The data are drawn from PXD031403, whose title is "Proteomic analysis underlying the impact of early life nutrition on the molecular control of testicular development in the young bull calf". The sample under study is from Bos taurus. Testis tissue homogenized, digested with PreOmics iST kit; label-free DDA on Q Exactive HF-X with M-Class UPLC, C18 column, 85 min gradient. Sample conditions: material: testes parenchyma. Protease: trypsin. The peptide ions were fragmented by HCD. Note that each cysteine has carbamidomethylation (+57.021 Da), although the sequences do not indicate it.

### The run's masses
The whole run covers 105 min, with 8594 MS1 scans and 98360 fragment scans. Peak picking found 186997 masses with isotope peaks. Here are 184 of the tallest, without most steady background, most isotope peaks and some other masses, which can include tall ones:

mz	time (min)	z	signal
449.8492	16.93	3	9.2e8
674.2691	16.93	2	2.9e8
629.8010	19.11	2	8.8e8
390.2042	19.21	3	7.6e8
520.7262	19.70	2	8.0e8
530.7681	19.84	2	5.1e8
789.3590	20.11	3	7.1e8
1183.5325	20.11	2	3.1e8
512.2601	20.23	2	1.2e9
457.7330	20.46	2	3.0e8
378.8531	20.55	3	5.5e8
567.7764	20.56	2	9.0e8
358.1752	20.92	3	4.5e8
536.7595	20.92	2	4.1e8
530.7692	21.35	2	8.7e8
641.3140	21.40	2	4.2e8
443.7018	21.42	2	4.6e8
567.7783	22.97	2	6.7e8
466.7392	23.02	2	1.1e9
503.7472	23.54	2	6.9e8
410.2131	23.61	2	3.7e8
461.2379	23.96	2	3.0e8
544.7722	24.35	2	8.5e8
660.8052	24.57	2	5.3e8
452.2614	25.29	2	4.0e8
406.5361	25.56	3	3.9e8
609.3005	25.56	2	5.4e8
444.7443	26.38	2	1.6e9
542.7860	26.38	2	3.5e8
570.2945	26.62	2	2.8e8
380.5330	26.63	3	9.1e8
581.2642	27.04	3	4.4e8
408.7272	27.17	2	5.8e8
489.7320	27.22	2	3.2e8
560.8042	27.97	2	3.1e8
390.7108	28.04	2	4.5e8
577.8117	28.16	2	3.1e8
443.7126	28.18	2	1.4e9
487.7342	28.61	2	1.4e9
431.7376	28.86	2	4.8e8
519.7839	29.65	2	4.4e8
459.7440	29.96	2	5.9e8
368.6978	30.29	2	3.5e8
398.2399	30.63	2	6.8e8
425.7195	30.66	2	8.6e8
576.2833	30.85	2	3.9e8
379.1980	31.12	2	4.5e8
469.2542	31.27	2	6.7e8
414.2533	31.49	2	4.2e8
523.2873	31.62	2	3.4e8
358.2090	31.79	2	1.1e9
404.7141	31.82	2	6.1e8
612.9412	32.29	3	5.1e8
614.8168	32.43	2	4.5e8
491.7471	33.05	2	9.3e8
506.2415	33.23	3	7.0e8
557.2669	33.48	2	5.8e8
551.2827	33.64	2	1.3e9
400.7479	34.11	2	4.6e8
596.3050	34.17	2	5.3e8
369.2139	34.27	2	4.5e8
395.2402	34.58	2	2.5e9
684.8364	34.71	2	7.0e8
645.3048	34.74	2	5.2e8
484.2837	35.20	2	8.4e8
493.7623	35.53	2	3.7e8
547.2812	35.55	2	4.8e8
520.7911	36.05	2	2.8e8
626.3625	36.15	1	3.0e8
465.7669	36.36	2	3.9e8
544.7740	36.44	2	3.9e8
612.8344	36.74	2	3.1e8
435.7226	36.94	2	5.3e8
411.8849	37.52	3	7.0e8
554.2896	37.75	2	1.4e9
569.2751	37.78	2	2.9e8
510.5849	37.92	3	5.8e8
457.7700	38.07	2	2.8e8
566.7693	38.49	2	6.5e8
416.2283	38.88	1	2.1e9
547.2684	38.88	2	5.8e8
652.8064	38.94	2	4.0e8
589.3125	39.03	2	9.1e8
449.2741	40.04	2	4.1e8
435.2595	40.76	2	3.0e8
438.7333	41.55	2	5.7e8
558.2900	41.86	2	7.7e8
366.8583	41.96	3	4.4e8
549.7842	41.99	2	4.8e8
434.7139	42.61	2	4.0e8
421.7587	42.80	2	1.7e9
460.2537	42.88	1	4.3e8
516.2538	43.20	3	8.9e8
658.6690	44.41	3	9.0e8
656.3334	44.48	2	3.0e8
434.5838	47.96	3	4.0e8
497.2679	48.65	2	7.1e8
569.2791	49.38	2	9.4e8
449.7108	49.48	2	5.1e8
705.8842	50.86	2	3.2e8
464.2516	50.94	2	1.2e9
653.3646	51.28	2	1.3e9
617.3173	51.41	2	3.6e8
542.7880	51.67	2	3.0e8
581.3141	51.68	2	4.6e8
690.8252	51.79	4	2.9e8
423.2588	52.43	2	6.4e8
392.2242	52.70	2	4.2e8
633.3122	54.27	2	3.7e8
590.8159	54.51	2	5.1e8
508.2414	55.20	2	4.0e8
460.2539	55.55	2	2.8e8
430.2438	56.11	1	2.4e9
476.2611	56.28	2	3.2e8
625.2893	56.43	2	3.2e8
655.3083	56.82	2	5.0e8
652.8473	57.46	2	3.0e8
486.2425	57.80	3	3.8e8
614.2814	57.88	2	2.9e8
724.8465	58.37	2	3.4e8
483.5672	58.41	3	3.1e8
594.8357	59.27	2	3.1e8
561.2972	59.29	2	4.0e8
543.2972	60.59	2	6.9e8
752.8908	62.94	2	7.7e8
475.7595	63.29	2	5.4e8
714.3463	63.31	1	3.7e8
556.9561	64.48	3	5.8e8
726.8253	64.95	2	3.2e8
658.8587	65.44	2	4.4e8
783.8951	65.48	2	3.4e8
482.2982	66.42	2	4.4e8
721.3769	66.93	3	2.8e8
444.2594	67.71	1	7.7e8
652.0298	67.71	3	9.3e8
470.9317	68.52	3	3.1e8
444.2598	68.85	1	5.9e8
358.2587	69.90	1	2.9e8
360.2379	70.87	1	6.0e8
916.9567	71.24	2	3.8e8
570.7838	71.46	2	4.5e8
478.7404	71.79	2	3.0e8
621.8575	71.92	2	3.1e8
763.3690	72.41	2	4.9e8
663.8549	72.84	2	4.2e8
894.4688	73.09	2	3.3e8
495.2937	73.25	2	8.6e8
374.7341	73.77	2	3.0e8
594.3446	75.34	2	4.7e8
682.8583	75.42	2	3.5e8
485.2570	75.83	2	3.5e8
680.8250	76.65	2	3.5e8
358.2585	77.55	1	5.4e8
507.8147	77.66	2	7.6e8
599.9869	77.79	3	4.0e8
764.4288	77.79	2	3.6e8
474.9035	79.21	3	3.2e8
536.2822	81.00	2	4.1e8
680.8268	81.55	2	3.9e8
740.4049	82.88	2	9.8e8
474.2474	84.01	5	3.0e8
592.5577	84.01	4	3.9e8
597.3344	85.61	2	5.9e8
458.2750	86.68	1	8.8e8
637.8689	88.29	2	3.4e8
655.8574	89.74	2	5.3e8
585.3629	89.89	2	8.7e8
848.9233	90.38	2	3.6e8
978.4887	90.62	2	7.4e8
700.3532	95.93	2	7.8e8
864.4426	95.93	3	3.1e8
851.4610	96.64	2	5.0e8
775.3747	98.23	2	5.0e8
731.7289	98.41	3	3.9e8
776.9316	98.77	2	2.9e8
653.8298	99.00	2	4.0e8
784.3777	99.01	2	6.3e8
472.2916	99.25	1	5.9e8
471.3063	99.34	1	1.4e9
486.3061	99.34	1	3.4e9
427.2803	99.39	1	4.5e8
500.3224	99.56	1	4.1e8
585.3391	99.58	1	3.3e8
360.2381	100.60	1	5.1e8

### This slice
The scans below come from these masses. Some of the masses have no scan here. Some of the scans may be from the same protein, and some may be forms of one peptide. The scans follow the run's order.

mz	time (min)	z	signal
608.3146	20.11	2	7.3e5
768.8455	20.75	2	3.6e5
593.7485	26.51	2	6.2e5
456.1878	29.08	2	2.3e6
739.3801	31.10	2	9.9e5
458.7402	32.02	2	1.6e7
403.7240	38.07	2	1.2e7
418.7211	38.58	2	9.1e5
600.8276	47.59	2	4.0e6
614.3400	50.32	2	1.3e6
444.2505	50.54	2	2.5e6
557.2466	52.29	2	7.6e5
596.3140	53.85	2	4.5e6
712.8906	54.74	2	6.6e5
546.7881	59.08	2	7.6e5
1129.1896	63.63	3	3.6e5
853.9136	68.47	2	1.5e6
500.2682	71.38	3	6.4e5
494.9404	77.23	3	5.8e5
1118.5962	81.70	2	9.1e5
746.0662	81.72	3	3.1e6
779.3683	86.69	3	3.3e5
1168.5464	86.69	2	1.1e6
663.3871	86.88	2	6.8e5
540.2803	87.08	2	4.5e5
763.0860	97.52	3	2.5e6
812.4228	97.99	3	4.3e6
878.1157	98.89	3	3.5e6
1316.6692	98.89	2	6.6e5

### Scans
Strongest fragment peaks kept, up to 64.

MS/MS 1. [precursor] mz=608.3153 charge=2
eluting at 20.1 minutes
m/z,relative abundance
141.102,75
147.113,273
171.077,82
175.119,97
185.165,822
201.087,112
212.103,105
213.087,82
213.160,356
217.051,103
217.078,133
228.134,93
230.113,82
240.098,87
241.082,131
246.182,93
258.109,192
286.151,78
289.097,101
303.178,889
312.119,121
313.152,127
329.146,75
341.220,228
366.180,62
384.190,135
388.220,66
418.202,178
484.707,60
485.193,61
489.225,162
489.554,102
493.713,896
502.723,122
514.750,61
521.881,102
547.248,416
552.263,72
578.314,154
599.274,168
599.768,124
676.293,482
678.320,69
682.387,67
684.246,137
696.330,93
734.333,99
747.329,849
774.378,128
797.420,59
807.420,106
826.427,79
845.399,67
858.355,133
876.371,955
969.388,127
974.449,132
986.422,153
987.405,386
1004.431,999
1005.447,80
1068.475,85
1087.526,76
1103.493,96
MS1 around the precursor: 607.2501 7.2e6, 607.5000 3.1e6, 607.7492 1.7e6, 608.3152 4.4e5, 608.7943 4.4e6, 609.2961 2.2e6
Identified fragments: 147.113: y1, 974.449: y9, 774.378: y7, 1087.526: y10, 845.399: y8
Best candidate: KIEAPEANTDK (high)
Source protein: ZC3H11A protein (ZC3H11A, A5PKI2)
Probable second peptide in the scan: LVQEAEEDQR, charge 2, m/z 608.79; its peaks: 175.119: y1, 213.160: b2, 303.178: y2, 341.220: b3, 547.248: y4, 676.293: y5, 747.329: y6, 876.371: y7, 1004.431: y8

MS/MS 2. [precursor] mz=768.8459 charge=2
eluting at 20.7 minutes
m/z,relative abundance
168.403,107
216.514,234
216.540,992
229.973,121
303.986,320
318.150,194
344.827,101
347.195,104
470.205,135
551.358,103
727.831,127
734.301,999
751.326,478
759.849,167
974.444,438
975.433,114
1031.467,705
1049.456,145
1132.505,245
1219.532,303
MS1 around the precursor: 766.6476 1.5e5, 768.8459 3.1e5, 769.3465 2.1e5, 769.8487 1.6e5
Identified fragments: 1031.467: y10, 974.444: y9, 1219.532: y12, 1132.505: y11, 318.150: b3, 759.849: parent-H2O^2, 347.195: y3
Best candidate: LGM[Oxidation]STGPNSEEAAEK (high)
Source protein: ZC3H11A protein (ZC3H11A, A5PKI2)

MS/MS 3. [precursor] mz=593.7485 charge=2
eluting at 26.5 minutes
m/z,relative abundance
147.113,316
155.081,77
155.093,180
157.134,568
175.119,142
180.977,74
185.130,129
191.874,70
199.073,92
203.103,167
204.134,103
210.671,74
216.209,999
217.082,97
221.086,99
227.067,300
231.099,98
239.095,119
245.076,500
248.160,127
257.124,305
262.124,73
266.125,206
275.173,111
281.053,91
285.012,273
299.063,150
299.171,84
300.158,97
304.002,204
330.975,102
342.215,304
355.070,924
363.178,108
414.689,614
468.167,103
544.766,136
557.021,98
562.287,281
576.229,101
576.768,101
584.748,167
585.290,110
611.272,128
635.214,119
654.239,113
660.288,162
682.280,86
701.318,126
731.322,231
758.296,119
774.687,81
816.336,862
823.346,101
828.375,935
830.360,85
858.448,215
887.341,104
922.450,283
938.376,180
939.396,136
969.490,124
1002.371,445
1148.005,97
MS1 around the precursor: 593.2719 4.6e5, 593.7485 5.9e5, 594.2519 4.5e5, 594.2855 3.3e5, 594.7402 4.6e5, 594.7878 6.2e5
Identified fragments: 157.134: a2, 1002.371: y8, 147.113: y1, 938.376: y8-CH4SO, 584.748: parent-H2O^2, 185.130: b2, 611.272: y5, 758.296: y6, 887.341: y7, 204.134: y2, 823.346: y7-CH4SO, 576.229: b5, 300.158: b3
Best candidate: ALDEM[Oxidation]DYEGK (very high)
Source protein: FYVE, RhoGEF and PH domain containing 5 (FGD5, F1MUW3)

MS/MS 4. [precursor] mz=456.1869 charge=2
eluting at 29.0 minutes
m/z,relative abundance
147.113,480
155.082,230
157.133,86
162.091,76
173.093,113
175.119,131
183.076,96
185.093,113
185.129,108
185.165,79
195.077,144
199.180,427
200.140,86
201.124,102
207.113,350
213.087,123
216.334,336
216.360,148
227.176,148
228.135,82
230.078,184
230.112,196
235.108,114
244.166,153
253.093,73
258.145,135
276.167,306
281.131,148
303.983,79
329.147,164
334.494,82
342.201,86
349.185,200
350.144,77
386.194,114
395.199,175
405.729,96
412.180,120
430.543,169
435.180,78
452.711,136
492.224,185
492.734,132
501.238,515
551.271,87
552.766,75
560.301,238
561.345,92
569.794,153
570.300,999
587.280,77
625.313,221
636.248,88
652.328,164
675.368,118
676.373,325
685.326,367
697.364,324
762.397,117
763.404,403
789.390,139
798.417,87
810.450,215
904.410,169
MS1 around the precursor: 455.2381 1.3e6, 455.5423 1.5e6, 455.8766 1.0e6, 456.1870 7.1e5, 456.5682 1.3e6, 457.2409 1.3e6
Identified fragments: no assignments
Best candidate: no peptide assigned

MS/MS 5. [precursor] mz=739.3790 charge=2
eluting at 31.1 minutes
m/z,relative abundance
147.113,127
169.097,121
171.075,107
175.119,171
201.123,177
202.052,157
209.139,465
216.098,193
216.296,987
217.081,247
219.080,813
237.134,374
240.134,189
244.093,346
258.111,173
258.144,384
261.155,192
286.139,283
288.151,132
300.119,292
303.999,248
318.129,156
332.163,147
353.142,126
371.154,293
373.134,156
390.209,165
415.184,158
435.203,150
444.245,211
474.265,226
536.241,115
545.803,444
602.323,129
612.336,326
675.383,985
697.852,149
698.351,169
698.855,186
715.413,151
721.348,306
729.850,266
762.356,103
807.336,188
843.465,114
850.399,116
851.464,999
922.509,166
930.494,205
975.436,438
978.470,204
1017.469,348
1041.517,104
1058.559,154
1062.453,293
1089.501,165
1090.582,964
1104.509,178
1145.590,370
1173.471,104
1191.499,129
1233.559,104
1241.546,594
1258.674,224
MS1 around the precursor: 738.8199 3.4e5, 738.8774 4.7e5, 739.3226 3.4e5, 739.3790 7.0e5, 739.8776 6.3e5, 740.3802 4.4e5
Identified fragments: 219.080: b2, 1145.590: y10, 474.265: y4, 1258.674: y11, 930.494: y8, 261.155: y2, 1058.559: y9, 715.413: y6, 332.163: b3, 602.323: y5, 147.113: y1, 843.465: y7
Best candidate: AM[Oxidation]ISQSQIQNVNK at M+1 (very high)
Source protein: Interferon-induced protein 44-like (IFI44L, E1BF69)

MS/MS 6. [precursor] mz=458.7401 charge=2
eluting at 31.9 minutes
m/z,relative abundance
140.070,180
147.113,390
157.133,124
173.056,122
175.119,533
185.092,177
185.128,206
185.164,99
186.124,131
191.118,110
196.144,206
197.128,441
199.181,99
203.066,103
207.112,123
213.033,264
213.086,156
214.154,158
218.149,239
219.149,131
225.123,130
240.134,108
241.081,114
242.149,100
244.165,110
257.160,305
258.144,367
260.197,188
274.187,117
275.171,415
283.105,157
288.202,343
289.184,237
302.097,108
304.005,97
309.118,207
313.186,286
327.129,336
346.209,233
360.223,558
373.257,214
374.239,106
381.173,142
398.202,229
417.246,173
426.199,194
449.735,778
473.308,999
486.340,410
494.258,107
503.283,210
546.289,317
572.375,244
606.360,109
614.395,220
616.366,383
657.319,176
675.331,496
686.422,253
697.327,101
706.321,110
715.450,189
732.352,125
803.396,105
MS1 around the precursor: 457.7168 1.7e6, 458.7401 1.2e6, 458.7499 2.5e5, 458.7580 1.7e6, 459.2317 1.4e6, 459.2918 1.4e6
Identified fragments: 449.735: parent-H2O^2, 175.119: y1, 675.331: y5, 288.202: y2, 546.289: y4, 657.319: y5-H2O, 417.246: y3, 214.154: a2, 225.123: b2-NH3, 242.149: b2
Best candidate: QLEEELR (low) / LQEELER (very low) / ALGEEELR (very low)

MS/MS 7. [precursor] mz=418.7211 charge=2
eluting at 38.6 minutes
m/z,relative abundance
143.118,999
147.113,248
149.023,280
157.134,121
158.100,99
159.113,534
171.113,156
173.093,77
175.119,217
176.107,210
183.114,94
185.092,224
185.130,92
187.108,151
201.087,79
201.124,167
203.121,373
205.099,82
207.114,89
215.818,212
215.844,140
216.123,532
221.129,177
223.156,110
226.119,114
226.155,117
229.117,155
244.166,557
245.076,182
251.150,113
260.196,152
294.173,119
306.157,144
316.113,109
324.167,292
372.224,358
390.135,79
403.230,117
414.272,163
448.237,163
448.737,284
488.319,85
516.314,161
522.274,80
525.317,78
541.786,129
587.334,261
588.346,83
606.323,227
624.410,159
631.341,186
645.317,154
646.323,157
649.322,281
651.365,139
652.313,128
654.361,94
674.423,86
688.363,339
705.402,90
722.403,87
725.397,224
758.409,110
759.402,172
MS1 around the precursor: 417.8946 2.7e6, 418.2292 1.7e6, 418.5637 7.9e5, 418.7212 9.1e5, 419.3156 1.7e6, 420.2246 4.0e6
Identified fragments: 203.121: a2, 372.224: y3, 688.363: y6-NH3, 147.113: y1, 606.323: y5, 705.402: y6
Best candidate: MVSFPQK (moderate) / FGDIVER at M+1 (very low)
Source protein: Protein YIPF3 (YIPF3, Q0VC12), if the peptide is right

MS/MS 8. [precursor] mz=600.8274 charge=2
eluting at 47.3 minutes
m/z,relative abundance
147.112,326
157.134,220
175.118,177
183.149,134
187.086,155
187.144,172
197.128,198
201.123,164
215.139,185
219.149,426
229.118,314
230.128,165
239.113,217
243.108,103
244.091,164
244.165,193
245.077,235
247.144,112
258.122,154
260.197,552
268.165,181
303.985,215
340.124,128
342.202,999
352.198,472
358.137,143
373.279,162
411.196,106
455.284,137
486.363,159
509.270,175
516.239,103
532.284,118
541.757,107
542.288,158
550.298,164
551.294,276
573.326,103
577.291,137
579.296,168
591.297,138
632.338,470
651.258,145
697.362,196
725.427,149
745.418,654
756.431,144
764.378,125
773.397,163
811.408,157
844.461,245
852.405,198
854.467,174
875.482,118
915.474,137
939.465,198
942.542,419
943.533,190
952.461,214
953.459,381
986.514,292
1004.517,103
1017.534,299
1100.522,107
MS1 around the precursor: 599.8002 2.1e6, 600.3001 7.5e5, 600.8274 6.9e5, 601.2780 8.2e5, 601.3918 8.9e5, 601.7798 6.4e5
Identified fragments: 147.112: y1, 986.514: y10, 939.465: b10-H2O, 197.128: b2-H2O, 244.165: y2, 215.139: b2, 268.165: b3-H2O, 187.144: a2, 773.397: y7, 915.474: y9, 573.326: y5
Best candidate: LTAAAAESLEPK (very high)
Source protein: Protein phosphatase 1 regulatory inhibitor subunit 2 (PPP1R2, A0AAA9S627)

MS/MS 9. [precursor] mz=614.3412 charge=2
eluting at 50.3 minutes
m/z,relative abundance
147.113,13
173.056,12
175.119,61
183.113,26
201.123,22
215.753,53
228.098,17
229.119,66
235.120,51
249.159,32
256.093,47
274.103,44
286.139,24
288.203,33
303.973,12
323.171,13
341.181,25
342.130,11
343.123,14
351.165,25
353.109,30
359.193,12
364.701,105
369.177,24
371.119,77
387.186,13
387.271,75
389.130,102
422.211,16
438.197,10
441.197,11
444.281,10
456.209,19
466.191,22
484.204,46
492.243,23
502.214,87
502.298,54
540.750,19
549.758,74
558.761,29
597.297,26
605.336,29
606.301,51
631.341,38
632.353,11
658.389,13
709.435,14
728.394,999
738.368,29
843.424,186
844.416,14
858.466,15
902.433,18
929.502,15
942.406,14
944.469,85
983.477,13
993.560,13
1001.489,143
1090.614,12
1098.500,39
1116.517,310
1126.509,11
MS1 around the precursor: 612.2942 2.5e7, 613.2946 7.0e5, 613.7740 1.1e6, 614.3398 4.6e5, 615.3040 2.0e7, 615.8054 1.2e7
Identified fragments: 235.120: b2, 605.336: parent-H2O^2, 147.113: y1, 993.560: y9, 1090.614: y10, 444.281: y4
Best candidate: HPTFITSPSLK (high)
Source protein: Interferon-induced protein 44-like (IFI44L, E1BF69)

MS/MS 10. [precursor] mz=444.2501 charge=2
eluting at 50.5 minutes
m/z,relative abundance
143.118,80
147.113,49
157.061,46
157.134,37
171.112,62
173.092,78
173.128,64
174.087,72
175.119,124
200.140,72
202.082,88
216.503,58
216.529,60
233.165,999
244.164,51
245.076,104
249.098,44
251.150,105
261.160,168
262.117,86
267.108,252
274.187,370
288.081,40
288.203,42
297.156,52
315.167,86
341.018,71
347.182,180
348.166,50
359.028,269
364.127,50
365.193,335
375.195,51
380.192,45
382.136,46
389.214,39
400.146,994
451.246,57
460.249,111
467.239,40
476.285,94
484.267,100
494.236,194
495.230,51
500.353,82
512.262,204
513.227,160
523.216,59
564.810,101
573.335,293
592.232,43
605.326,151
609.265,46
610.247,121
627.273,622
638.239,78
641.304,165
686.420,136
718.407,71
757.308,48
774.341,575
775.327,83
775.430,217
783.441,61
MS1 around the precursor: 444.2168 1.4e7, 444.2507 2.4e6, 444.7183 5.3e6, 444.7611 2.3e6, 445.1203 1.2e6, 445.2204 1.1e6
Identified fragments: 274.187: y2, 573.335: y5, 686.420: y6, 175.119: y1, 460.249: y4, 202.082: b2, 315.167: b3, 174.087: a2, 297.156: b3-H2O, 389.214: y3
Best candidate: NSLLADVR (high)
Source protein: Interferon-induced protein 44-like (IFI44L, E1BF69)
Probable second peptide in the scan: IGLETSLR, charge 2, m/z 444.76; its peaks: 171.112: b2, 288.203: y2, 476.285: y4, 605.326: y5, 718.407: y6, 775.430: y7

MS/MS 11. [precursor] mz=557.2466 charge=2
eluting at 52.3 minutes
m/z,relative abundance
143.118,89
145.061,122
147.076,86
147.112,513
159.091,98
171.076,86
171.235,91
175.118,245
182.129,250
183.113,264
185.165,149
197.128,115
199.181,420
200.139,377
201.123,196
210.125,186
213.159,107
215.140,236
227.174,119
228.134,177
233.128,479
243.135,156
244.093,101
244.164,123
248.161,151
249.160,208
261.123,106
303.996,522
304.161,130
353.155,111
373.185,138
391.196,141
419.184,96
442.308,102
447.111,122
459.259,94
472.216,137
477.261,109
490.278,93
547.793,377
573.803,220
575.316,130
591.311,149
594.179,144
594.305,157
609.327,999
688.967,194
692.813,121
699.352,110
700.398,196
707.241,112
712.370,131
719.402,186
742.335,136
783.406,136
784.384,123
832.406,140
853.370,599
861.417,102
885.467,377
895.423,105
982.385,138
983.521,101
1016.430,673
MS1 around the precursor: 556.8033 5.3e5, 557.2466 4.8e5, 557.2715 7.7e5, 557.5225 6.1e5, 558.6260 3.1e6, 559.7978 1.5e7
Identified fragments: no assignments
Best candidate: unknown

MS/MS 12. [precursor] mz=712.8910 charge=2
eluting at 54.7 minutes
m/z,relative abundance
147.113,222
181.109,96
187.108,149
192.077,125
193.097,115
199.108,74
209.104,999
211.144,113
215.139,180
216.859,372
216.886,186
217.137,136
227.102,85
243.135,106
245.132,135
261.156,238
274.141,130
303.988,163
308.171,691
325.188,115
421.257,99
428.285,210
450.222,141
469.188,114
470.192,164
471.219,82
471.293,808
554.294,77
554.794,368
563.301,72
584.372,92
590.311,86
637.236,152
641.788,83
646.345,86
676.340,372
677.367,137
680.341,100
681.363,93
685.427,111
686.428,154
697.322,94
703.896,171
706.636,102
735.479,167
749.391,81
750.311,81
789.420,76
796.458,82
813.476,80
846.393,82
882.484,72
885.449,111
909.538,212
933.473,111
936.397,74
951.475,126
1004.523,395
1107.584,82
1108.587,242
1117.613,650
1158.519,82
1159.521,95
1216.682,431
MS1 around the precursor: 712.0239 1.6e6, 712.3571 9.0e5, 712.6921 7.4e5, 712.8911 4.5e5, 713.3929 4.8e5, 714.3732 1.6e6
Identified fragments: 209.104: b2, 308.171: b3, 1117.613: y10, 1216.682: y11, 1004.523: y9, 147.113: y1, 703.896: parent-H2O^2, 450.222: y4, 677.367: y12^2, 933.473: y8, 421.257: b4, 181.109: a2, 749.391: b7, 563.301: y5
Best candidate: AHVIAQELLSSEK (very high)
Source protein: FYVE, RhoGEF and PH domain containing 5 (FGD5, F1MUW3)
Probable second peptide in the scan: GYKPPDEGPSEYQTIPLNK, charge 3, m/z 711.69; its peaks: 261.156: y2, 471.293: y4, 584.372: y5, 685.427: y6, 813.476: y7

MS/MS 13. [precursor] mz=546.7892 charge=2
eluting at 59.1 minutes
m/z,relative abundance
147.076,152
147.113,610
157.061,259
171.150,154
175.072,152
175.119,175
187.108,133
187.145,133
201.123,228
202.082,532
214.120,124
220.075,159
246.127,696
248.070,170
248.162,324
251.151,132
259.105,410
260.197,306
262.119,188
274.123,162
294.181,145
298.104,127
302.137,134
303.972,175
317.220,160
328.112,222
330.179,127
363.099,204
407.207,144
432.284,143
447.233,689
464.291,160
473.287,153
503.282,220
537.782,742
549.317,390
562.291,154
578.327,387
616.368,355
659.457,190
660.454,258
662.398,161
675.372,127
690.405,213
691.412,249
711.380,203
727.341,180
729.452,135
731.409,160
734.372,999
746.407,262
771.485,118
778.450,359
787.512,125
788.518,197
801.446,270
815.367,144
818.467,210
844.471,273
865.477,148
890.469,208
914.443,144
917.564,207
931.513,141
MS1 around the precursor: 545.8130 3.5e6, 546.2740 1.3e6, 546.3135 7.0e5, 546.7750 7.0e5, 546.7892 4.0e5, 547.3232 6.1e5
Identified fragments: 537.782: parent-H2O^2, 147.113: y1, 578.327: y5, 778.450: y7, 260.197: y2, 691.412: y6, 890.469: y8-NH3, 464.291: y4, 317.220: y3, 815.367: b8-H2O, 298.104: b3-NH3
Best candidate: QGESLNFGIK (very high)
Source protein: ZC3H11A protein (ZC3H11A, A5PKI2)
Probable second peptide in the scan: CSDILNEIK, charge 2, m/z 546.27; its peaks: 248.070: b2, 363.099: b3, 503.282: y4, 616.368: y5, 729.452: y6, 931.513: y8

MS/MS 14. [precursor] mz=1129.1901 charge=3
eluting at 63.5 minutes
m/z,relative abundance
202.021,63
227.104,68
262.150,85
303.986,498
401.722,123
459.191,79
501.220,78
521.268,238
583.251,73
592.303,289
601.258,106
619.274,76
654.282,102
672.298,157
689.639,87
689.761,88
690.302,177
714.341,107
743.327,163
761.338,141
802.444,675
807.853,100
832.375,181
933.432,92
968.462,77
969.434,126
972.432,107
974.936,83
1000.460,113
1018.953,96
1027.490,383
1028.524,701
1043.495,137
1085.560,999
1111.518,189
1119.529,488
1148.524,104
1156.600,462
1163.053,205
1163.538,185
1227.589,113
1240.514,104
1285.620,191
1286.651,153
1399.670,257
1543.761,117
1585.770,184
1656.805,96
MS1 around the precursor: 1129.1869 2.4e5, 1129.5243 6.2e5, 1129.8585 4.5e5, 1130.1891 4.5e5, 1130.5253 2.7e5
Identified fragments: 1085.560: y11, 1028.524: y10, 802.444: y8, 1119.529: y23^2, 1156.600: y12, 1027.490: y21^2, 592.303: y6, 1399.670: y14, 521.268: y5, 1163.053: y24^2, 1285.620: y13, 1585.770: y15, 832.375: b11, 690.302: b9, 743.327: b10-H2O, 672.298: b9-H2O, 761.338: b10, 1043.495: b14-H2O, 401.722: y8^2, 972.432: b13-H2O, 601.258: b8-H2O, 1148.524: b15, 1656.805: y16, 1018.953: y21-NH3^2, 933.432: b12, 262.150: y2, 459.191: b6-H2O, 619.274: b8, 227.104: int PE
Best candidate: ASSGSSAAAAATGASPSPGGDAAWNEAGPEPLAGTTSR (very high)
Source protein: DNA mismatch repair protein (MSH6, A0AAA9SZP1)

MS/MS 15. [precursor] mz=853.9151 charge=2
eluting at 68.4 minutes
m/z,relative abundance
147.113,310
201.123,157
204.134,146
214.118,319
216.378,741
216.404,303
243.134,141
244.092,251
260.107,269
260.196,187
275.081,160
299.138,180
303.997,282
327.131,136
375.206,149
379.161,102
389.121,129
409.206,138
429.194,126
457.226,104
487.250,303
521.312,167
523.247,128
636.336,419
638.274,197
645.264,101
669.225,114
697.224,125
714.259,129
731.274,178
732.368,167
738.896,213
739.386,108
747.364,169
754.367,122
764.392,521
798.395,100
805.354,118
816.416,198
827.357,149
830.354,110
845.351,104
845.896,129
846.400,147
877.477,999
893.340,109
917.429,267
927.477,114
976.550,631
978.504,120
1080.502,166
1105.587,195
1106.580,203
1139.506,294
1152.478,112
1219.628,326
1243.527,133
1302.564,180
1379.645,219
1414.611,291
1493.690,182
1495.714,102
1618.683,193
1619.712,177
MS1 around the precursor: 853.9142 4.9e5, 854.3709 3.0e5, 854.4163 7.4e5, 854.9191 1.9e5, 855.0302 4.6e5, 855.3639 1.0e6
Identified fragments: 877.477: y7, 976.550: y8, 764.392: y6, 636.336: y5, 1219.628: y10, 214.118: b2, 147.113: y1, 1379.645: y11, 1105.587: y9, 260.196: y2, 1493.690: y12, 731.274: b6, 747.364: y12^2, 521.312: y4, 389.121: int NNC, 714.259: b6-NH3, 830.354: b7
Best candidate: VNNCNEVLQDNFLK (very high)
Source protein: Interferon-induced protein 44-like (IFI44L, E1BF69)

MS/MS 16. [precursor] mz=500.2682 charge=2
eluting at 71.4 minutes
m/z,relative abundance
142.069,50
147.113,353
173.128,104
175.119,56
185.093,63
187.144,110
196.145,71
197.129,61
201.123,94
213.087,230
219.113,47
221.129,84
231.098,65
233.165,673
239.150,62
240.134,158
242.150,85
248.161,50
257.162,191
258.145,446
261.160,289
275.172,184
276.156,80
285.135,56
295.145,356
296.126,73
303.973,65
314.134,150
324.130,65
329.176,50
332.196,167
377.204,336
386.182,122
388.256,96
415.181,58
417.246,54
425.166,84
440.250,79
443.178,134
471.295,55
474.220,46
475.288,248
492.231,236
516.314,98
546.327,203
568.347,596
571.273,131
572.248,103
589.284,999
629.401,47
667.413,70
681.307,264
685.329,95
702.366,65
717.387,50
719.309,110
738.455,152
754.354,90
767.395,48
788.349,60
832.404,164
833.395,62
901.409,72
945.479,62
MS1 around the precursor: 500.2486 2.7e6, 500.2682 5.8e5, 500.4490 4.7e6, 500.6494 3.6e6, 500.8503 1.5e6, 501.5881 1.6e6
Identified fragments: no assignments
Best candidate: no confident match

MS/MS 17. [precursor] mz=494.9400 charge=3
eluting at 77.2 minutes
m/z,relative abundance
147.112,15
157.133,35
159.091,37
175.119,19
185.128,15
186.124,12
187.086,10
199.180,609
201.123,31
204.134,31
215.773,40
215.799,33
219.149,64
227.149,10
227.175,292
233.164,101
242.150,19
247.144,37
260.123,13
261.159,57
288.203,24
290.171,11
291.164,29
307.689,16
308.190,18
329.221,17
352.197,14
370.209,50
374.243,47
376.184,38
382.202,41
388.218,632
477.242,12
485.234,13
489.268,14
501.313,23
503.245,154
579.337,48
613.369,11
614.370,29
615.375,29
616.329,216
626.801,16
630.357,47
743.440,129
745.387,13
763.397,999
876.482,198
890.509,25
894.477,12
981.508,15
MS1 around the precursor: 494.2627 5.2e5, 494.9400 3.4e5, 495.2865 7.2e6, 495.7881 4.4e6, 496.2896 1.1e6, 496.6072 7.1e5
Identified fragments: 579.337: y5, 157.133: a2, 175.119: y1, 242.150: b3, 981.508: y9, 185.128: b2, 489.268: parent-NH3^3, 894.477: y8, 290.171: y5^2
Best candidate: ALGLFSSDIPHAVR (high)
Source protein: WD repeat domain 36 (WDR36, A0A3Q1M2E0)
Probable second peptide in the scan: VFLENVIR, charge 2, m/z 495.29; its peaks: 247.144: b2, 288.203: y2, 501.313: y4, 630.357: y5, 743.440: y6, 890.509: y7

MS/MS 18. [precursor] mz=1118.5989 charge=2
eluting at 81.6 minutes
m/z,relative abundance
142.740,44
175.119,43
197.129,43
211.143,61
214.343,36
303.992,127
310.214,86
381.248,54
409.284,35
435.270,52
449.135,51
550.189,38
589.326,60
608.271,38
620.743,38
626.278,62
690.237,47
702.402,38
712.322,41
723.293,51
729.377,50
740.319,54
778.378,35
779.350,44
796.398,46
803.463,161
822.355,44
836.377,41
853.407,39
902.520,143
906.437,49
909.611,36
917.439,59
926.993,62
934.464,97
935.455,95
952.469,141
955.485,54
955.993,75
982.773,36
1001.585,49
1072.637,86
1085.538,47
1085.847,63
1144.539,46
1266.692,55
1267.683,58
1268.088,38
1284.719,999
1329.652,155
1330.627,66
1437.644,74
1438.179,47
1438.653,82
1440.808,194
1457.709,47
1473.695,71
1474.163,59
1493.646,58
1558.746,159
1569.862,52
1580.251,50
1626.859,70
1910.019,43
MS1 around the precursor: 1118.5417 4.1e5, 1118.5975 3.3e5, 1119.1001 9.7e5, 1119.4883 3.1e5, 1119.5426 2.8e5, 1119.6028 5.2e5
Identified fragments: 1284.719: y12, 1440.808: y14, 803.463: y7, 902.520: y8, 952.469: b10, 934.464: b10-H2O, 935.455: b10-NH3, 1072.637: y10, 955.993: y19^2+i, 1626.859: y16, 926.993: y18^2, 589.326: y5, 1267.683: y12-NH3, 1266.692: y12-H2O, 955.485: y19^2, 1569.862: y15, 1001.585: y9, 796.398: b8, 779.350: b8-NH3, 197.129: int VP, 1910.019: y19, 836.377: b9-NH3, 853.407: b9, 702.402: y6, 778.378: b8-H2O
Best candidate: VLNGPEGEGVPDAVVTLNSQIK (very high)
Source protein: Uncharacterized protein (LOC515570, F1MF76)

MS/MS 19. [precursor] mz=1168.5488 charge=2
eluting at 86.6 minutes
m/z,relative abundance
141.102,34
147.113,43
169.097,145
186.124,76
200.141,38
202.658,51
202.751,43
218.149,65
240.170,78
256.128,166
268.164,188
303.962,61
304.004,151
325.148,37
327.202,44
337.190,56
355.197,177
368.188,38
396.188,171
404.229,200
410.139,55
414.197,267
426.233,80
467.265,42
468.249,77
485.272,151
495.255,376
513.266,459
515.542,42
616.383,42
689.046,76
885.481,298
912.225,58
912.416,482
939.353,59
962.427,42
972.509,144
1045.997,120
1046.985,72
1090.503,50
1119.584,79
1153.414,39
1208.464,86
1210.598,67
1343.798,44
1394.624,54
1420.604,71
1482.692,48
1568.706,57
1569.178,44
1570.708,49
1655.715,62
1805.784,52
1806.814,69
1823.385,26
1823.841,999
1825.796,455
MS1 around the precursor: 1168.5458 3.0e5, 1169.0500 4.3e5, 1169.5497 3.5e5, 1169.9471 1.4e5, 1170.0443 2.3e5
Identified fragments: 1823.841: y17, 912.416: y17^2, 513.266: b6, 495.255: b6-H2O, 885.481: y8, 414.197: b5, 404.229: y3, 268.164: int PAV, 355.197: int SPAV, 396.188: b5-H2O, 256.128: int ASP, 485.272: a6, 169.097: int PA, 972.509: y9, 1045.997: y20^2, 1119.584: y10, 1806.814: y17-NH3, 218.149: y2, 1568.706: y14, 1394.624: y12, 147.113: y1, 616.383: y5, 200.141: y2-H2O, 325.148: b4-H2O, 141.102: int PA-CO
Best candidate: SASPAVPASSSCDFSPGDLVWAK (very high)
Source protein: DNA mismatch repair protein (MSH6, A0AAA9SZP1)

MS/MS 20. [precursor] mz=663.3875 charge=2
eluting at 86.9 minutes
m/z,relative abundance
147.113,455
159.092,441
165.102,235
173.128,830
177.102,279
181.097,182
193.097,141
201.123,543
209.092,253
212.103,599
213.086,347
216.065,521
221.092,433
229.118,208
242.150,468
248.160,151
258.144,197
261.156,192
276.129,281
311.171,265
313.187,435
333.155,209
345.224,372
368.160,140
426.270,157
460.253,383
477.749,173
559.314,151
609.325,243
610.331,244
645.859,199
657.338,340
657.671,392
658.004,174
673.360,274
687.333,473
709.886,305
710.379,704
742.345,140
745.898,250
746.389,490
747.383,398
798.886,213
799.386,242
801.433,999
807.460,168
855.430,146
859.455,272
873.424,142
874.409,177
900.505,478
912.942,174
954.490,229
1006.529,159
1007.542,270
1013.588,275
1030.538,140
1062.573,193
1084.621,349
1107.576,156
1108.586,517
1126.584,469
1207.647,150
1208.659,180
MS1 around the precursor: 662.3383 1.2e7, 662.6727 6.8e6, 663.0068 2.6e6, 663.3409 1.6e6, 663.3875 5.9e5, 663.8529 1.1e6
Identified fragments: 801.433: y7, 900.505: y8, 242.150: b3, 147.113: y1, 313.187: b4, 1084.621: y10, 1013.588: y9, 426.270: b5
Best candidate: AAVAIVPLLSEDK (high)
Source protein: ZC3H11A protein (ZC3H11A, A5PKI2)
Probable second peptide in the scan: YGFQAPNVTFIHGYIEK, charge 3, m/z 662.00; its peaks: 221.092: b2, 368.160: b3, 609.325: y5, 1006.529: y8, 1107.576: y9

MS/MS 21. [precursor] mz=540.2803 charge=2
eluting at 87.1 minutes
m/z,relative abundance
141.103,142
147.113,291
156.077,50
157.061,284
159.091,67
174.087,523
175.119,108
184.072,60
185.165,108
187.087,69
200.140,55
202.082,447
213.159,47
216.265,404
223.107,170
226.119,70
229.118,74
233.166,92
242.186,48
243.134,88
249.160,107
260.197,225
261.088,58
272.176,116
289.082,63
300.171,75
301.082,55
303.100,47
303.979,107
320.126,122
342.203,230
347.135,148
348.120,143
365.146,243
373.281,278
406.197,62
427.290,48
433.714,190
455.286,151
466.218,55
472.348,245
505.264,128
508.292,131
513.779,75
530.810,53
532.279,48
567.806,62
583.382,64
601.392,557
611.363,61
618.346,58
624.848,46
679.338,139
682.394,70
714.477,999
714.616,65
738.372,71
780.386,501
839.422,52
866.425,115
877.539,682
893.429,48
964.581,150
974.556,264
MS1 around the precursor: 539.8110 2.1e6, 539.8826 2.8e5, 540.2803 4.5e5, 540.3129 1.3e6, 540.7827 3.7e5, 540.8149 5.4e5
Identified fragments: 780.386: y6, 679.338: y5, 272.176: a2, 175.119: y1, 300.171: b2, 159.091: imm(W), 532.279: y4
Best candidate: LWTFLEDR (high)
Source protein: protein-histidine N-methyltransferase (SETD3, F6R2J7)
Probable second peptide in the scan: NSYLEVLLK, charge 2, m/z 539.81; its peaks: 147.113: y1, 202.082: b2, 260.197: y2, 365.146: b3, 373.281: y3, 472.348: y4, 601.392: y5, 714.477: y6, 877.539: y7

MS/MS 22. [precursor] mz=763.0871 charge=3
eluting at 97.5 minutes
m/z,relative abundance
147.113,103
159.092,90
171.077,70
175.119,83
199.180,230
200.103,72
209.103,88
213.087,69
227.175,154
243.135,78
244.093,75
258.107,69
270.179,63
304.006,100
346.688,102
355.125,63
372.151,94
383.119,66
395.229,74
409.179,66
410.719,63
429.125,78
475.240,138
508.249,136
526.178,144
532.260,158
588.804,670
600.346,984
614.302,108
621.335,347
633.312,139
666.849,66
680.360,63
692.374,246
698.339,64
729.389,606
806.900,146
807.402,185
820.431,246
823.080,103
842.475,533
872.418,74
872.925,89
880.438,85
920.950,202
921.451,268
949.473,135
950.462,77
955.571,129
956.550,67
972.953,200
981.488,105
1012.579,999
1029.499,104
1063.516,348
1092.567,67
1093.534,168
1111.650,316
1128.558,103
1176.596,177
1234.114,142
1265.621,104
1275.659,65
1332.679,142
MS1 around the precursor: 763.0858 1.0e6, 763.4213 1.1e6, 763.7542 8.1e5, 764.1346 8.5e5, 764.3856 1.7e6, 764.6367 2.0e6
Identified fragments: 1012.579: y9, 600.346: y5, 588.804: b11^2, 729.389: y6, 842.475: y7, 1063.516: b10, 621.335: b6, 1111.650: y10, 692.374: b7, 820.431: b8, 199.180: int LL-CO, 1176.596: b11, 532.260: b10^2, 227.175: int LL, 1332.679: b13, 475.240: b9^2, 508.249: b5, 949.473: b9, 346.688: b7^2, 372.151: int QEN, 209.103: b2, 175.119: y1, 243.135: int LE, 244.093: int EN, 200.103: int AQ, 258.107: int QE, 409.179: b4, 666.849: b13^2, 1275.659: b12, 410.719: b8^2, 270.179: int LVG
Best candidate: HAAEVLAQENLVGLLEPINTR (very high)
Source protein: Putative hydroxypyruvate isomerase (HYI, E1BAZ4)
Probable second peptide in the scan: ESDDPMAYIHFTAEGEVTFK, charge 3, m/z 763.01; its peaks: 147.113: y1, 395.229: y3, 680.360: y6, 880.438: y8, 981.488: y9, 1128.558: y10, 1265.621: y11

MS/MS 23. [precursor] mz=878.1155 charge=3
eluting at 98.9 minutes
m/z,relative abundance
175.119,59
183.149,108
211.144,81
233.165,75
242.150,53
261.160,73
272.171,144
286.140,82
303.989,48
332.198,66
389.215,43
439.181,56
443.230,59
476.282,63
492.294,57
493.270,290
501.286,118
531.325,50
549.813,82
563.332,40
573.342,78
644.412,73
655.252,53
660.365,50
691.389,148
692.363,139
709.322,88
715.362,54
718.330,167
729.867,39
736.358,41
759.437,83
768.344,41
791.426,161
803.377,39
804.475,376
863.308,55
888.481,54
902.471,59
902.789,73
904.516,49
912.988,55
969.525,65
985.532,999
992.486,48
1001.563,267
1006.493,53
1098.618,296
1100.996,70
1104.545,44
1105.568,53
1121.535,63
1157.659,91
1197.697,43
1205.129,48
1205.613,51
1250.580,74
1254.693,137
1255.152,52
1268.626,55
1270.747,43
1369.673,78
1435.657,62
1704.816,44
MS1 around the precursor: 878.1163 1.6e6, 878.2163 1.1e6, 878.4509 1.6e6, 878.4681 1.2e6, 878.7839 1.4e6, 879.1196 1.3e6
Identified fragments: 985.532: y9, 1098.618: y10, 493.270: y9^2, 183.149: int LP-CO, 759.437: y7, 549.813: y10^2, 211.144: int LP, 573.342: b5, 233.165: int LF-CO, 1250.580: b11, 261.160: int LF, 644.412: y6, 332.198: int LFA, 1121.535: b10, 1435.657: b13, 443.230: b4-NH3, 175.119: y1, 888.481: y8, 242.150: b2, 531.325: y5, 660.365: b6, 992.486: b9, 1197.697: y11, 389.215: b3, 803.377: b7-NH3
Best candidate: QLFALSCTAEEQGVLPEDLSGVIR (very high)
Source protein: Guanine nucleotide-binding protein G(i) subunit alpha-2 (GNAI2, F6RQC9)

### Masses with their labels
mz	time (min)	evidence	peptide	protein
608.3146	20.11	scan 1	KIEAPEANTDK	ZC3H11A
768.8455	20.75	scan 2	LGM[Oxidation]STGPNSEEAAEK	ZC3H11A
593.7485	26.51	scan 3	ALDEM[Oxidation]DYEGK	FGD5
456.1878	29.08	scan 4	unassigned	-
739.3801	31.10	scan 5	AM[Oxidation]ISQSQIQNVNK at M+1	IFI44L
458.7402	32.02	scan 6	QLEEELR (only a guess)	-
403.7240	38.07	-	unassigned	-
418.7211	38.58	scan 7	MVSFPQK (uncertain)	YIPF3, if the peptide is right
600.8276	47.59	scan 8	LTAAAAESLEPK	PPP1R2
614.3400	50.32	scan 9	HPTFITSPSLK	IFI44L
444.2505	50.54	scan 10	NSLLADVR	IFI44L
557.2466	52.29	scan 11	unassigned	-
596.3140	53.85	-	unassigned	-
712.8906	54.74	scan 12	AHVIAQELLSSEK	FGD5
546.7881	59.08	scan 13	QGESLNFGIK	ZC3H11A
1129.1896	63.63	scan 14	ASSGSSAAAAATGASPSPGGDAAWNEAGPEPLAGTTSR	MSH6
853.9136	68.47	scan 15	VNNCNEVLQDNFLK	IFI44L
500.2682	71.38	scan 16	unassigned	-
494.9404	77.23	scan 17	ALGLFSSDIPHAVR	WDR36
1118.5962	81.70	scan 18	VLNGPEGEGVPDAVVTLNSQIK	Uncharacterized protein (F1MF76)
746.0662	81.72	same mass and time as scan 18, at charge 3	VLNGPEGEGVPDAVVTLNSQIK	Uncharacterized protein (F1MF76)
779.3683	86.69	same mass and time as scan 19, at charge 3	SASPAVPASSSCDFSPGDLVWAK	MSH6
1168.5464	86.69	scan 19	SASPAVPASSSCDFSPGDLVWAK	MSH6
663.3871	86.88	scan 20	AAVAIVPLLSEDK	ZC3H11A
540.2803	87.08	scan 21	LWTFLEDR	SETD3
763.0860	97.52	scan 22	HAAEVLAQENLVGLLEPINTR	HYI
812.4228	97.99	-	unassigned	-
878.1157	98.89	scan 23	QLFALSCTAEEQGVLPEDLSGVIR	GNAI2
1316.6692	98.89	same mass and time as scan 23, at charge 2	QLFALSCTAEEQGVLPEDLSGVIR	GNAI2

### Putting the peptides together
- Scans 1, 2, 13 and 20: 4 peptides of ZC3H11A protein (ZC3H11A, A5PKI2). These scans cover residues 206-215, 310-320, 335-349 and 706-718 of its 816 residues.
- Scans 3 and 12: 2 peptides of FYVE, RhoGEF and PH domain containing 5 (FGD5, F1MUW3). These scans cover residues 927-939 and 959-968 of its 1538 residues.
- Scans 5, 9, 10 and 15: 4 peptides of Interferon-induced protein 44-like (IFI44L, E1BF69). These scans cover residues 181-188, 305-315, 362-375 and 379-391 of its 441 residues.
- Scans 14 and 19: 2 peptides of DNA mismatch repair protein (MSH6, A0AAA9SZP1). These scans cover residues 27-64 and 77-99 of its 1378 residues.